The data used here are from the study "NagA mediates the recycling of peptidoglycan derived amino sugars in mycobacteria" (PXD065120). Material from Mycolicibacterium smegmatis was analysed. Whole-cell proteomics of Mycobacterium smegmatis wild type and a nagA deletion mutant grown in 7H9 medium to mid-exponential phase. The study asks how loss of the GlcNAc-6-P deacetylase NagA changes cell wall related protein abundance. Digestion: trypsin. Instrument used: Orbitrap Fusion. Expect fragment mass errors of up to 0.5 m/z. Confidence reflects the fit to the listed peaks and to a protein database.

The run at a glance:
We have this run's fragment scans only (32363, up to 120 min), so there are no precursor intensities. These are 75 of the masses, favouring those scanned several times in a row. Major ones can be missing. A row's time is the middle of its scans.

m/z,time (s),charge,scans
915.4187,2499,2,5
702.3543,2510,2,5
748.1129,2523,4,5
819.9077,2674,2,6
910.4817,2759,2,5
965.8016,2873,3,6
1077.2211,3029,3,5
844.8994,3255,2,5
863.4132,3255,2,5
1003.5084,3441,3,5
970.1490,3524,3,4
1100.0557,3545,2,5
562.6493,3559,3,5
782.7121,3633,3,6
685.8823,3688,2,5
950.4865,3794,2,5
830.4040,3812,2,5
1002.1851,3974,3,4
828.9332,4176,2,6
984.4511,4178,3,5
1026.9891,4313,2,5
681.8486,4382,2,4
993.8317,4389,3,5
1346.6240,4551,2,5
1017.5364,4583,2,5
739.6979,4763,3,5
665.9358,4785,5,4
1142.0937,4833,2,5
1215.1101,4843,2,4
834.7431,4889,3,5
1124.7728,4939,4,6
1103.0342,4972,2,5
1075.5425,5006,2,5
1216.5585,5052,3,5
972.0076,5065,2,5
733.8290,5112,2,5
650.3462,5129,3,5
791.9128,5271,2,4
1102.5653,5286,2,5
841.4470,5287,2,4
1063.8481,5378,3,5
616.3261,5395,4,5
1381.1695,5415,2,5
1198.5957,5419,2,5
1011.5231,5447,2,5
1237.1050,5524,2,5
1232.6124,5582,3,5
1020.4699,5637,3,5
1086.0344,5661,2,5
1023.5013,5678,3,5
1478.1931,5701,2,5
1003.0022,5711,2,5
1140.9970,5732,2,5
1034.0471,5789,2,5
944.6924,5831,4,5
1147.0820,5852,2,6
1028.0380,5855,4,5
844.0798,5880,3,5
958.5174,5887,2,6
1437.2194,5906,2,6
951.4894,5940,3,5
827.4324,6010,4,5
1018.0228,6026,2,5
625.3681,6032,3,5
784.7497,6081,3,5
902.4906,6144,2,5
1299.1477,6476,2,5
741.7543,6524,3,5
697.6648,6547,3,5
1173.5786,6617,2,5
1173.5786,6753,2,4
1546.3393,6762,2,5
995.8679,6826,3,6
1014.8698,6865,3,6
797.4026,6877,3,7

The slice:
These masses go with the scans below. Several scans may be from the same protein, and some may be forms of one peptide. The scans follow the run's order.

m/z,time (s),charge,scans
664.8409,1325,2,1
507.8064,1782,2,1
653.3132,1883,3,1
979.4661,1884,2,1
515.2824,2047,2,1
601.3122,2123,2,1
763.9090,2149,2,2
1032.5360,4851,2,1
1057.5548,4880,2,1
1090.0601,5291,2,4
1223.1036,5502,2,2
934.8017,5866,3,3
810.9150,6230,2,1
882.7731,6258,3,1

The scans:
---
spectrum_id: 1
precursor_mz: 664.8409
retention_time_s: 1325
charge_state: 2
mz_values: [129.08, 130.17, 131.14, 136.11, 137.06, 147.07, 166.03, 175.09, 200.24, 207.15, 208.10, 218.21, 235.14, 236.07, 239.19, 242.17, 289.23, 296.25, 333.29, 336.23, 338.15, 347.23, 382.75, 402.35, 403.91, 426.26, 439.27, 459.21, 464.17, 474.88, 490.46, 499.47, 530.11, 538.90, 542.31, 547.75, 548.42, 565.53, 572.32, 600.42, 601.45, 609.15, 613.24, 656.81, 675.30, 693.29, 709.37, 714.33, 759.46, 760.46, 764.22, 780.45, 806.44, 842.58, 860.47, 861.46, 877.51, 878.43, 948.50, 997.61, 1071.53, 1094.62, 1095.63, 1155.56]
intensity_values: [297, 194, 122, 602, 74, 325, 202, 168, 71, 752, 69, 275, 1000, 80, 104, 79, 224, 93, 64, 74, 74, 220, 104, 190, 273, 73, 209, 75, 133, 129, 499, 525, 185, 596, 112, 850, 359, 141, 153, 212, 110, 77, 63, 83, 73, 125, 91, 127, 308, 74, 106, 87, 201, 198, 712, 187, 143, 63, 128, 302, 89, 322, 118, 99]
Assigned peaks: 147.07 is y1 | 218.21 is y2 | 289.23 is y3 | 402.35 is y4 | 759.46 is y7 | 860.47 is y8 | 997.61 is y9 | 499.47 is y9++ | 1094.62 is y10 | 547.75 is y10++ | 235.14 is b2 | 382.75 is b7++ | 129.08 is y1-H2O | 200.24 is y2-H2O | 490.46 is y9-H2O++ | 207.15 is a2 | 542.31 is a5 | 136.11 is Imm-Y | 760.46 is y7 isotope | 861.46 is y8 isotope | 1095.63 is y10 isotope
Match: AYPHTGHYIAAK
Estimated confidence: 0.99

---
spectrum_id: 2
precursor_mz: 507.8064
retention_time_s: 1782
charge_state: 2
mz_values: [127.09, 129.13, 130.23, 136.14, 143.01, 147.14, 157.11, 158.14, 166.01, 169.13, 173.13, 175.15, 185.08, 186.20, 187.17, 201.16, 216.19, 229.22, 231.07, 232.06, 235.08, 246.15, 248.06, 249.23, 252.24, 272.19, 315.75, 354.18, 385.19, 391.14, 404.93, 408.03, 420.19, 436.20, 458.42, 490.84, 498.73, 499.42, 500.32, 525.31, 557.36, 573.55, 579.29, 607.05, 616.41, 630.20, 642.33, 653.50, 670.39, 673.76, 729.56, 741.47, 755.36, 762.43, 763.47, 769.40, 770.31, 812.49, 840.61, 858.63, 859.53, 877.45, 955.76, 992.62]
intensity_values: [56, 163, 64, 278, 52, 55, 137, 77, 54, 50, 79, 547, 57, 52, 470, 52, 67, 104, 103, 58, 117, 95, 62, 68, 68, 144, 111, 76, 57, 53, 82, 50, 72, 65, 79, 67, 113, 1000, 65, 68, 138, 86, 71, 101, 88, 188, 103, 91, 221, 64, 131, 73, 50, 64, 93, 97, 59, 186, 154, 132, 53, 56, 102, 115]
Assigned peaks: 175.15 is y1 | 246.15 is y2 | 458.42 is y4 | 616.41 is y6 | 729.56 is y7 | 858.63 is y8 | 557.36 is b5 | 670.39 is b6 | 769.40 is b7 | 840.61 is b8 | 157.11 is y1-H2O | 229.22 is y2-NH3 | 653.50 is b6-NH3 | 129.13 is a1 | 741.47 is a7 | 498.73 is prec-H2O++ | 770.31 is b7 isotope | 859.53 is y8 isotope
Match: RELSALVAR
Estimated confidence: 0.99

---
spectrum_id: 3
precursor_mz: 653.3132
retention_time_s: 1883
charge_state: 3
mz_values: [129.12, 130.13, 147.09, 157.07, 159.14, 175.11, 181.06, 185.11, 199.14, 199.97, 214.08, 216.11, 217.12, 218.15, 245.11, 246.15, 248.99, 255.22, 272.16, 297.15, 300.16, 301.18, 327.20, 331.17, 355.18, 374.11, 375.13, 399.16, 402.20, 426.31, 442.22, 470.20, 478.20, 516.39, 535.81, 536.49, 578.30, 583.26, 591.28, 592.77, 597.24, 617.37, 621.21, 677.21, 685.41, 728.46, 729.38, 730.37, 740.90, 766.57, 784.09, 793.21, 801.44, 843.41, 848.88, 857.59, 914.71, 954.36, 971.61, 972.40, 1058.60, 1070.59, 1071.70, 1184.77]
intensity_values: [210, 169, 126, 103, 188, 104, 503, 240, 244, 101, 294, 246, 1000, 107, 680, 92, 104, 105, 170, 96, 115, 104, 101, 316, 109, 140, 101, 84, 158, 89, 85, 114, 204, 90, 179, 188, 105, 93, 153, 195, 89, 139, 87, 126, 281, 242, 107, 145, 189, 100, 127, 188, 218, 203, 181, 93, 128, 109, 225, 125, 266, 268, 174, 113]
Assigned peaks: 147.09 is y1 | 591.28 is y5 | 728.46 is y6 | 843.41 is y7 | 971.61 is y8 | 1070.59 is y9 | 535.81 is y9++ | 685.41 is y11++ | 793.21 is y13++ | 857.59 is y14++ | 245.11 is b2 | 374.11 is b3 | 129.12 is y1-H2O | 217.12 is a2 | 159.14 is Imm-W | 729.38 is y6 isotope | 1071.70 is y9 isotope
Match: DEESQWLVQDHSQTKK
Estimated confidence: 0.99

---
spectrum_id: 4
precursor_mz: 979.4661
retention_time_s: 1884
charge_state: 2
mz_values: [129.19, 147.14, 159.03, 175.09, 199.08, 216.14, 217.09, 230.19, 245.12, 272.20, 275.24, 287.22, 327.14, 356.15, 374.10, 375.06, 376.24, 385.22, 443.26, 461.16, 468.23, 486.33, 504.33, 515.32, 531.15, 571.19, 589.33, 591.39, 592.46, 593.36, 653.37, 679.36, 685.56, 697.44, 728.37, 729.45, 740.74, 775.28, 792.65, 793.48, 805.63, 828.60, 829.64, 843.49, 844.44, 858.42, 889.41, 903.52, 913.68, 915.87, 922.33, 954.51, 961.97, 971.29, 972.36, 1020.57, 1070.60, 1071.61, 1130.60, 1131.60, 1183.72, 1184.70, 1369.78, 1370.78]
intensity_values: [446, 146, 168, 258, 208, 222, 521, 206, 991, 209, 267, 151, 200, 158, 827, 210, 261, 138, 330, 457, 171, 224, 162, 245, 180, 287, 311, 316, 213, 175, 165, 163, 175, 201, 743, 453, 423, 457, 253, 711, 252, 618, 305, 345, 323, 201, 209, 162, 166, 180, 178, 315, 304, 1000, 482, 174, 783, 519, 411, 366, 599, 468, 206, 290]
Same neutral mass as scan 3, in a different charge state and at about the same time. Recurring here: that scan's b2, b3, y1, y5, y6, y7, y9 and y11++.
Assigned peaks: 147.14 is y1 | 275.24 is y2 | 376.24 is y3 | 504.33 is y4 | 591.39 is y5 | 728.37 is y6 | 843.49 is y7 | 1070.60 is y9 | 1183.72 is y10 | 1369.78 is y11 | 685.56 is y11++ | 922.33 is y15++ | 245.12 is b2 | 374.10 is b3 | 461.16 is b4 | 589.33 is b5 | 775.28 is b6 | 129.19 is y1-H2O | 356.15 is b3-H2O | 443.26 is b4-H2O | 571.19 is b5-H2O | 217.09 is a2 | 486.33 is y4-H2O or y8++ | 159.03 is Imm-W | 375.06 is b3 isotope | 729.45 is y6 isotope | 1071.61 is y9 isotope | 1184.70 is y10 isotope
Match: DEESQWLVQDHSQTKK
Estimated confidence: 0.99

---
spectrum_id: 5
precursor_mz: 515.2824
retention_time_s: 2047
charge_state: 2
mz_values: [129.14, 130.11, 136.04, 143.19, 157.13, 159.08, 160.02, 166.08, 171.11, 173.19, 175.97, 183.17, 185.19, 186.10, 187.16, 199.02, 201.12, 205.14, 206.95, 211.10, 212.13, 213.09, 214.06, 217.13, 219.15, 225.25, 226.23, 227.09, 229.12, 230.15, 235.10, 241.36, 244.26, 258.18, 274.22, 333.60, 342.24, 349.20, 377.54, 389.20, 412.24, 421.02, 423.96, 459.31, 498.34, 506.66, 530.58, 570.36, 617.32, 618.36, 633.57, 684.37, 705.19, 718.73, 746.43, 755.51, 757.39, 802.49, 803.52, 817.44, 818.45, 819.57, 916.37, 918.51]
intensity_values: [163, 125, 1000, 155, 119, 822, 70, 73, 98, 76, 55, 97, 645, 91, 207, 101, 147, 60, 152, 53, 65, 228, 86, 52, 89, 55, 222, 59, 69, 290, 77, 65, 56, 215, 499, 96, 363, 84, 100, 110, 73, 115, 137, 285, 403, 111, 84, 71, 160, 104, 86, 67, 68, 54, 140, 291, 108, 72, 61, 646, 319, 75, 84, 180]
Assigned peaks: 274.22 is y2 | 389.20 is y3 | 617.32 is y5 | 746.43 is y6 | 817.44 is y7 | 916.37 is y8 | 213.09 is b2 | 157.13 is y1-H2O | 185.19 is a2 | 818.45 is y7 isotope
Match: IVAEEVDVR
Estimated confidence: 0.99

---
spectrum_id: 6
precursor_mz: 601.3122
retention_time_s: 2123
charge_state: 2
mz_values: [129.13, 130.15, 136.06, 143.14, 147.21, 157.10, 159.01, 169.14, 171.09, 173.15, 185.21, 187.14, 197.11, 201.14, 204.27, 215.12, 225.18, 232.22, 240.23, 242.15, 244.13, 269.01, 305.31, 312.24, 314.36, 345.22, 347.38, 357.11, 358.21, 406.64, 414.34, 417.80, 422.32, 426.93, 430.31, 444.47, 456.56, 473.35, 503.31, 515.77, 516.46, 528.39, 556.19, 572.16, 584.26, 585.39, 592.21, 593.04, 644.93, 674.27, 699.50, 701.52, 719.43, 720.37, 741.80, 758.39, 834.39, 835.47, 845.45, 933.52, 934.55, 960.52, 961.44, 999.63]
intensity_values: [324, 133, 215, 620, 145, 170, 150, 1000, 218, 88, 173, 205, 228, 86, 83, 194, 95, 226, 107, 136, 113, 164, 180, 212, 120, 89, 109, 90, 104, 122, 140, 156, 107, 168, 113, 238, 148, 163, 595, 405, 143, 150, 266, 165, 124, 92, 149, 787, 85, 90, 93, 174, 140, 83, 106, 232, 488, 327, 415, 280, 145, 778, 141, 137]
Assigned peaks: 232.22 is y2 | 345.22 is y3 | 473.35 is y4 | 701.52 is y6 | 758.39 is y7 | 845.45 is y8 | 960.52 is y9 | 143.14 is b2 | 242.15 is b3 | 357.11 is b4 | 215.12 is y2-NH3 | 592.21 is prec-H2O++ | 961.44 is y9 isotope
Match: AAVDSGVEQLGR
Estimated confidence: 0.99

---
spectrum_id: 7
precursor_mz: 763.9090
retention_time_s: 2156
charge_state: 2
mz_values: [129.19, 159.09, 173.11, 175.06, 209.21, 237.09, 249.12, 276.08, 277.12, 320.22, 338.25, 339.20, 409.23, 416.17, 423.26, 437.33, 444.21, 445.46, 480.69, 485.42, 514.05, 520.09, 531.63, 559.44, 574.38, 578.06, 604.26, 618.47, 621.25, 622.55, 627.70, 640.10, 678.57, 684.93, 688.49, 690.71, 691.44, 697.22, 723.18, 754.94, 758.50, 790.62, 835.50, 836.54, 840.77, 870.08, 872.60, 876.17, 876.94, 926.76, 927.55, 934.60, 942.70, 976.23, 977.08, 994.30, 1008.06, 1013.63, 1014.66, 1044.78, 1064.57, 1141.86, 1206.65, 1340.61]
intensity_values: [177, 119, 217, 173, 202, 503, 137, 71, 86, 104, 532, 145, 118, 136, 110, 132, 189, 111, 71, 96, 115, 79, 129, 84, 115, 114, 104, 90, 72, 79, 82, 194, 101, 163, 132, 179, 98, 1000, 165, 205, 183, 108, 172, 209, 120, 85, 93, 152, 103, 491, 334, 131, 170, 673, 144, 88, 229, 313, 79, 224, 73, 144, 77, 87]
Assigned peaks: 175.06 is y1 | 574.38 is y5 | 758.50 is y7 | 942.70 is y9 | 1013.63 is y10 | 1141.86 is y11 | 640.10 is y12++ | 690.71 is y13++ | 249.12 is b2 | 514.05 is b4 | 754.94 is prec-H2O++ | 1014.66 is y10 isotope
Match: M(ox)THQAAIALGQTLR
Estimated confidence: 0.90

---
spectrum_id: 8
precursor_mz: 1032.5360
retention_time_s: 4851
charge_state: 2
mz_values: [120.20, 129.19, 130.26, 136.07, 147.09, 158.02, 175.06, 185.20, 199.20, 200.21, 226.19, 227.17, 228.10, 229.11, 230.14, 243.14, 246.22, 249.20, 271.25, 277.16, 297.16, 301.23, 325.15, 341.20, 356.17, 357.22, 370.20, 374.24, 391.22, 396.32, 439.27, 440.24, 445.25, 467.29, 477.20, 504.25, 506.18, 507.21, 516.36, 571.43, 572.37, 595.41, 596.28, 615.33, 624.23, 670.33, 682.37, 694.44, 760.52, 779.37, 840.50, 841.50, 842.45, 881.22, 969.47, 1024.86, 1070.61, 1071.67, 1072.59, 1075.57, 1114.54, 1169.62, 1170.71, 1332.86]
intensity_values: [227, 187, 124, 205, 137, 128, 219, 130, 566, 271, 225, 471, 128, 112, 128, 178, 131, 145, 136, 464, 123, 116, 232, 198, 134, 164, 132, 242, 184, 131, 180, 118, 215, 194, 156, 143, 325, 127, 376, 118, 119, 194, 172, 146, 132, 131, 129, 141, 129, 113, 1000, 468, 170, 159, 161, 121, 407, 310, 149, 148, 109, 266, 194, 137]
Assigned peaks: 147.09 is y1 | 246.22 is y2 | 445.25 is y4 | 516.36 is y5 | 615.33 is y6 | 840.50 is y8 | 969.47 is y9 | 1070.61 is y10 | 1169.62 is y11 | 1332.86 is y12 | 227.17 is b2 | 129.19 is y1-H2O | 199.20 is a2 | 356.17 is b3-H2O or y3-H2O | 357.22 is y3-NH3 or b3-NH3 | 374.24 is y3 or b3 | 120.20 is Imm-F | 136.07 is Imm-Y | 841.50 is y8 isotope | 1071.67 is y10 isotope | 1170.71 is y11 isotope
Match: LIFENDYVTEPQVAAQVK
Estimated confidence: 0.99

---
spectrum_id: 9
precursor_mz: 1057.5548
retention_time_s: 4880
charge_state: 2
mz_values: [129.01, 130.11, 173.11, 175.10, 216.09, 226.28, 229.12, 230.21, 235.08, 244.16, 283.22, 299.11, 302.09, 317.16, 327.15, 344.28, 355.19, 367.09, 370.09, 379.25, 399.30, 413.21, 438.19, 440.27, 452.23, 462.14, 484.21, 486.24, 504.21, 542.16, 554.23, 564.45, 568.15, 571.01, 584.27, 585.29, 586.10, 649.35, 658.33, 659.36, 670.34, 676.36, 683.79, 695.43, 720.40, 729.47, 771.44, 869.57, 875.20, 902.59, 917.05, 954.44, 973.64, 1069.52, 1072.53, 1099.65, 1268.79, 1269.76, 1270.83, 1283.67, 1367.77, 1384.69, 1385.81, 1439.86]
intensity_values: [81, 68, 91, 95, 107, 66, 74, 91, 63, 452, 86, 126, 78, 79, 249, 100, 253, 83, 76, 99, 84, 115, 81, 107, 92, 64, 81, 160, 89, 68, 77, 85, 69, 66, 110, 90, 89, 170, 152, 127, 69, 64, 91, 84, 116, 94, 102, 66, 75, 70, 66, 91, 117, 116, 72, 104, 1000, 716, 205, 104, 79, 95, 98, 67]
Assigned peaks: 175.10 is y1 | 658.33 is y7 | 771.44 is y8 | 902.59 is y9 | 973.64 is y10 | 1072.53 is y11 | 1268.79 is y13 | 1367.77 is y14 | 720.40 is y15++ | 676.36 is b7 | 229.12 is y2-NH3 | 584.27 is y6-NH3 | 370.09 is b4-H2O | 484.21 is b5-H2O | 1439.86 is b15-NH3 | 1269.76 is y13 isotope
Match: ASQTNSSAVPVVAMIGGGQLAR
Estimated confidence: 0.90

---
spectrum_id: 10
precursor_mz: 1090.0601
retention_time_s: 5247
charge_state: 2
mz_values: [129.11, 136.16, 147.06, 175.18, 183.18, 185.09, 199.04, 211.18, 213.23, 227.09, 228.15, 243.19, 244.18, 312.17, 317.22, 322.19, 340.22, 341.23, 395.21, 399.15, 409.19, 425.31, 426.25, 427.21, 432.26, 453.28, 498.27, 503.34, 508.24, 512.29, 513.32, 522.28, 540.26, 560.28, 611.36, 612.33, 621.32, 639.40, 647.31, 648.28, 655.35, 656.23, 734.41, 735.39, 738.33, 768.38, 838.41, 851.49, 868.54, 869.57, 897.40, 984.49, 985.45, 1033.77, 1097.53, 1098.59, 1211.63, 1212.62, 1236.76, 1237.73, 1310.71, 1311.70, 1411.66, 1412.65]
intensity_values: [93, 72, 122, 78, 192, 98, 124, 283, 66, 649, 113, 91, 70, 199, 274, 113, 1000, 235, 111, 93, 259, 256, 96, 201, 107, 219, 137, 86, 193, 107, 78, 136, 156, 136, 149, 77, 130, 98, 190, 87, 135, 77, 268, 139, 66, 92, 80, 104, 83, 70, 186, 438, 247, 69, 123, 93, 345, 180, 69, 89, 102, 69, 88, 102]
Assigned peaks: 147.06 is y1 | 317.22 is y3 | 432.26 is y4 | 503.34 is y5 | 560.28 is y6 | 647.31 is y7 | 734.41 is y8 | 897.40 is y9 | 984.49 is y10 | 1097.53 is y11 | 1211.63 is y12 | 1310.71 is y13 | 1411.66 is y14 | 1033.77 is y20++ | 211.18 is b2 | 340.22 is b3 | 453.28 is b4 | 540.26 is b5 | 639.40 is b6 | 768.38 is b7 | 129.11 is y1-H2O | 243.19 is y2-NH3 | 322.19 is b3-H2O | 522.28 is b5-H2O | 621.32 is b6-H2O | 851.49 is b8-H2O | 183.18 is a2 | 312.17 is a3 | 425.31 is a4 | 512.29 is a5 | 611.36 is a6 | 136.16 is Imm-Y | 648.28 is y7 isotope | 735.39 is y8 isotope | 985.45 is y10 isotope | 1098.59 is y11 isotope | 1212.62 is y12 isotope | 1311.70 is y13 isotope
Match: LPELSVETVNISYSSGADGIK
Estimated confidence: 0.99

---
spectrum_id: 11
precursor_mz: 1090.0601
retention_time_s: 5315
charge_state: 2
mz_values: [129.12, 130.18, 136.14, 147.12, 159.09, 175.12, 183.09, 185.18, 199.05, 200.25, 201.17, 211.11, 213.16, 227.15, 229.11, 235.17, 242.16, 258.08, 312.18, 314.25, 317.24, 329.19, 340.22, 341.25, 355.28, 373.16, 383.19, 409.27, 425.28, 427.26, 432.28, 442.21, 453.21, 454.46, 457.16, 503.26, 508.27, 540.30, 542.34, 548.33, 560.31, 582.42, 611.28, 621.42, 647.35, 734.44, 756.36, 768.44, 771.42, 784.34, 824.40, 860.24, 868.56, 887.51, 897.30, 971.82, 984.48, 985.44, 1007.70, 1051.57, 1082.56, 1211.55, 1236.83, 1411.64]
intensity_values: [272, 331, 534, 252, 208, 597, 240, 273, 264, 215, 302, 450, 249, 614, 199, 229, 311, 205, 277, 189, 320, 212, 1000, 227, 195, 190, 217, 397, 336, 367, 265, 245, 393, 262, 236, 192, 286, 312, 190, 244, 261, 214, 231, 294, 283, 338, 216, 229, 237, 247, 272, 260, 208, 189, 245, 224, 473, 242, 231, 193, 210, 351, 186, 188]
Same precursor as scan 10. Recurring here: scan 10's y5, y6, y7, y8, y9, y10, y12 and y14.
Assigned peaks: 147.12 is y1 | 317.24 is y3 | 432.28 is y4 | 503.26 is y5 | 560.31 is y6 | 647.35 is y7 | 734.44 is y8 | 897.30 is y9 | 984.48 is y10 | 1211.55 is y12 | 1411.64 is y14 | 211.11 is b2 | 340.22 is b3 | 453.21 is b4 | 540.30 is b5 | 768.44 is b7 | 1082.56 is b10 | 129.12 is y1-H2O | 242.16 is y2-H2O | 542.34 is y6-H2O | 621.42 is b6-H2O | 183.09 is a2 | 312.18 is a3 | 425.28 is a4 | 136.14 is Imm-Y | 985.44 is y10 isotope
Match: LPELSVETVNISYSSGADGIK
Estimated confidence: 0.99

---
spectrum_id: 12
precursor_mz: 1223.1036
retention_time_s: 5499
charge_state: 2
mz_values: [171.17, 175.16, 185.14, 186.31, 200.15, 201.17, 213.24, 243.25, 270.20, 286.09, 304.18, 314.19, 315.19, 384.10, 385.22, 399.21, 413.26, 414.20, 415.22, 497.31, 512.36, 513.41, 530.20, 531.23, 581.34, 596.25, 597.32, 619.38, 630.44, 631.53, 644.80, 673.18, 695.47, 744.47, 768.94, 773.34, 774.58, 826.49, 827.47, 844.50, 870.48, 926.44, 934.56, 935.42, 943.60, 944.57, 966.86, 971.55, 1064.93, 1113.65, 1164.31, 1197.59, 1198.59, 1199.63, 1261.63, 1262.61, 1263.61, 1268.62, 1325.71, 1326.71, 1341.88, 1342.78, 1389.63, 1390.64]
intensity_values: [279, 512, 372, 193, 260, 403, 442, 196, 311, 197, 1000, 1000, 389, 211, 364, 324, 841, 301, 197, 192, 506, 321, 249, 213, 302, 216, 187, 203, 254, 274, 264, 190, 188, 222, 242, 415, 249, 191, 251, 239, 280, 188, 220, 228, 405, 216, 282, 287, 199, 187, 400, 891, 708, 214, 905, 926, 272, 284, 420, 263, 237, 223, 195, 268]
Assigned peaks: 175.16 is y1 | 304.18 is y2 | 619.38 is y5 | 934.56 is y8 | 1261.63 is y11 | 631.53 is y11++ | 1389.63 is y13 | 695.47 is y13++ | 201.17 is b2 | 314.19 is b3 | 413.26 is b4 | 512.36 is b5 | 844.50 is b8 | 943.60 is b9 | 1113.65 is b11 | 826.49 is b8-H2O | 827.47 is b8-NH3 | 926.44 is b9-NH3 | 286.09 is a3 or y2-H2O | 414.20 is b4 isotope | 944.57 is b9 isotope
Match: AEIVVMSNVLGAPETPAM(ox)SLDER
Estimated confidence: 0.99

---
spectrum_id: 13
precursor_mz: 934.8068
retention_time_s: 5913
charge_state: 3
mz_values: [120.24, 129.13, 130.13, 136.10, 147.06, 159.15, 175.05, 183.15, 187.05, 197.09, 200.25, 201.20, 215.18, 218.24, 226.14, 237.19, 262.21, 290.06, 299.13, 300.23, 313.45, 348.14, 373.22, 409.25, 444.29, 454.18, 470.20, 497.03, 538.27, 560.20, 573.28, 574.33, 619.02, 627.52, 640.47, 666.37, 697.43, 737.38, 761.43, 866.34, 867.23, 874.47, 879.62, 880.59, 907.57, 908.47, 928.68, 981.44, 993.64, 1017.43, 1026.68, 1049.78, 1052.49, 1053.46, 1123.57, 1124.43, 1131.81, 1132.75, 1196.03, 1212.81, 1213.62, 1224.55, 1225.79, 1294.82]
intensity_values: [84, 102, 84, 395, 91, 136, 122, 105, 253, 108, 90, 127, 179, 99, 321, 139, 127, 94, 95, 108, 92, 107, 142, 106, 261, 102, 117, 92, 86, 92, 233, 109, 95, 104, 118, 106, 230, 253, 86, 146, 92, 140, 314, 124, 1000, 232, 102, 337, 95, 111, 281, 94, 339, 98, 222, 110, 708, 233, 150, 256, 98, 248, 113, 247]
Assigned peaks: 175.05 is y1 | 262.21 is y2 | 409.25 is y3 | 538.27 is y4 | 666.37 is y5 | 737.38 is y6 | 866.34 is y7 | 981.44 is y8 | 1052.49 is y9 | 1123.57 is y10 | 1224.55 is y11 | 697.43 is b7 | 907.57 is b9 | 640.47 is b12++ | 129.13 is a1 | 120.24 is Imm-F | 867.23 is y7 isotope | 908.47 is b9 isotope | 1124.43 is y10 isotope
Match: RLADLGAPIPQFAEVTAADEAQEFSR
Estimated confidence: 0.99

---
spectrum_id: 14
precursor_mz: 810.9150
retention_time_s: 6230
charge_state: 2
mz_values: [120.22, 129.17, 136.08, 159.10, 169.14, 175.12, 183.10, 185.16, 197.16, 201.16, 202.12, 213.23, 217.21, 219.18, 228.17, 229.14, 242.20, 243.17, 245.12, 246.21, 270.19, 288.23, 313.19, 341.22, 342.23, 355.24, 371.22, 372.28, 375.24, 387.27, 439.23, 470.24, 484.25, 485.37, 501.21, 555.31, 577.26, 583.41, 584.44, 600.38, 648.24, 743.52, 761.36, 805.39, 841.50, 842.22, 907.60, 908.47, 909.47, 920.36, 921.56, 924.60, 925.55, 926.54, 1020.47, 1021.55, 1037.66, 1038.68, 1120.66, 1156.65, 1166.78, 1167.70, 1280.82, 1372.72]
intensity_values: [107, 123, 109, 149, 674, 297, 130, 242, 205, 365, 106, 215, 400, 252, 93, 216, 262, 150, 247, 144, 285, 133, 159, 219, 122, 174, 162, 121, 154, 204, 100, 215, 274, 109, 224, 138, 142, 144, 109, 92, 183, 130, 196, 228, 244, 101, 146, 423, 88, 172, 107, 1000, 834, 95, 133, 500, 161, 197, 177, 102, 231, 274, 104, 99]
Assigned peaks: 175.12 is y1 | 246.21 is y2 | 375.24 is y3 | 577.26 is y5 | 648.24 is y6 | 761.36 is y7 | 908.47 is y8 | 1021.55 is y9 | 1120.66 is y10 | 229.14 is b2 | 501.21 is b5 | 600.38 is b6 | 228.17 is y2-H2O | 484.25 is b5-NH3 | 201.16 is a2 | 288.23 is a3 | 120.22 is Imm-F | 485.37 is b5-NH3 isotope | 909.47 is y8 isotope
Match: DISNAVLFLASDEAR
Estimated confidence: 0.99

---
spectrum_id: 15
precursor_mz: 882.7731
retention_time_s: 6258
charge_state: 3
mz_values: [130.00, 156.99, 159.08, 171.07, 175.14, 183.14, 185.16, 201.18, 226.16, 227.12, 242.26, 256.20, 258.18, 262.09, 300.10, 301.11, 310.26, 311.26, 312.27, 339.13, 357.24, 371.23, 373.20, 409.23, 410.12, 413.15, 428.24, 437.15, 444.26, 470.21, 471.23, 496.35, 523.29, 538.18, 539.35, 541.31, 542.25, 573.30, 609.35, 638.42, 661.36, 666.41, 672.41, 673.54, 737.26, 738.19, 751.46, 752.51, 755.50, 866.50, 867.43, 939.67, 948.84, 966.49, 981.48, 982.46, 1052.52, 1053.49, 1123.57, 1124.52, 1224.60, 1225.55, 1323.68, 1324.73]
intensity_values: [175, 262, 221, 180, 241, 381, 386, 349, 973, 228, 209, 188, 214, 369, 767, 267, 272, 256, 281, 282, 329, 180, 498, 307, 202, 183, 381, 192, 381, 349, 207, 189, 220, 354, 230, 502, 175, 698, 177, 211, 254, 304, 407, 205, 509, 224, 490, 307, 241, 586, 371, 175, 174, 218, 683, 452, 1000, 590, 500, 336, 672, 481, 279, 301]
Compared with scan 13, this peptide measures about 156.10 Da lighter. Recurring here: that scan's y4, y5, y6, y7, y8, y9, y10 and y11. Moved by the same mass: that scan's b7 to 541.31 (b6 here), b9 to 751.46 (b8 here).
Assigned peaks: 175.14 is y1 | 262.09 is y2 | 409.23 is y3 | 538.18 is y4 | 666.41 is y5 | 737.26 is y6 | 866.50 is y7 | 981.48 is y8 | 1052.52 is y9 | 1123.57 is y10 | 1224.60 is y11 | 948.84 is y17++ | 185.16 is b2 | 300.10 is b3 | 413.15 is b4 | 470.21 is b5 | 541.31 is b6 | 638.42 is b7 | 751.46 is b8 | 939.67 is y17-H2O++ | 523.29 is b6-H2O | 156.99 is y1-H2O or a2 | 1323.68 is y12 or b13 | 542.25 is b6 isotope | 738.19 is y6 isotope | 752.51 is b8 isotope | 867.43 is y7 isotope | 982.46 is y8 isotope | 1124.52 is y10 isotope | 1225.55 is y11 isotope
Match: LADLGAPIPQFAEVTAADEAQEFSR
Estimated confidence: 0.99

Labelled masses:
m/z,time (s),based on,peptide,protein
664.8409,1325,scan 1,AYPHTGHYIAAK,MSMEG_6031
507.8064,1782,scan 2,RELSALVAR,purK
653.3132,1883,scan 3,DEESQWLVQDHSQTKK,Glycolipid-binding domain-containing protein (I7FUL5)
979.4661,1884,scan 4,DEESQWLVQDHSQTKK,Glycolipid-binding domain-containing protein (I7FUL5)
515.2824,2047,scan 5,IVAEEVDVR,MSMEG_6031
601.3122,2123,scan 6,AAVDSGVEQLGR,a variant or close relative of MSMEG_6031
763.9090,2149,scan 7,M(ox)THQAAIALGQTLR,purK
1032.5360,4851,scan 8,LIFENDYVTEPQVAAQVK,fasR
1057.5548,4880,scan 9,ASQTNSSAVPVVAMIGGGQLAR,purK
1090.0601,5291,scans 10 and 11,LPELSVETVNISYSSGADGIK,Glycolipid-binding domain-containing protein (I7FUL5)
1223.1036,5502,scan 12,AEIVVMSNVLGAPETPAM(ox)SLDER,purK
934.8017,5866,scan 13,RLADLGAPIPQFAEVTAADEAQEFSR,purK
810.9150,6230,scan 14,DISNAVLFLASDEAR,MSMEG_6031
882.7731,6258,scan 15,LADLGAPIPQFAEVTAADEAQEFSR,purK

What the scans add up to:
- Scans 1, 5, 6 and 14: 4 peptides of Putative short-chain type dehydrogenase/reductase MSMEG_6031/MSMEI_5872 (MSMEG_6031, A0R518) or of its close relatives.
- Scans 2, 7, 9, 12, 13 and 15: 6 peptides of N5-carboxyaminoimidazole ribonucleotide synthase (purK, I7FHE6). These scans cover residues 7-42, 121-146, 199-207 and 319-341 of its 411 residues.
- Scans 3, 4, 10 and 11: 2 peptides of Glycolipid-binding domain-containing protein (MSMEI_6164, I7FUL5). These scans cover residues 94-109 and 152-172 of its 200 residues.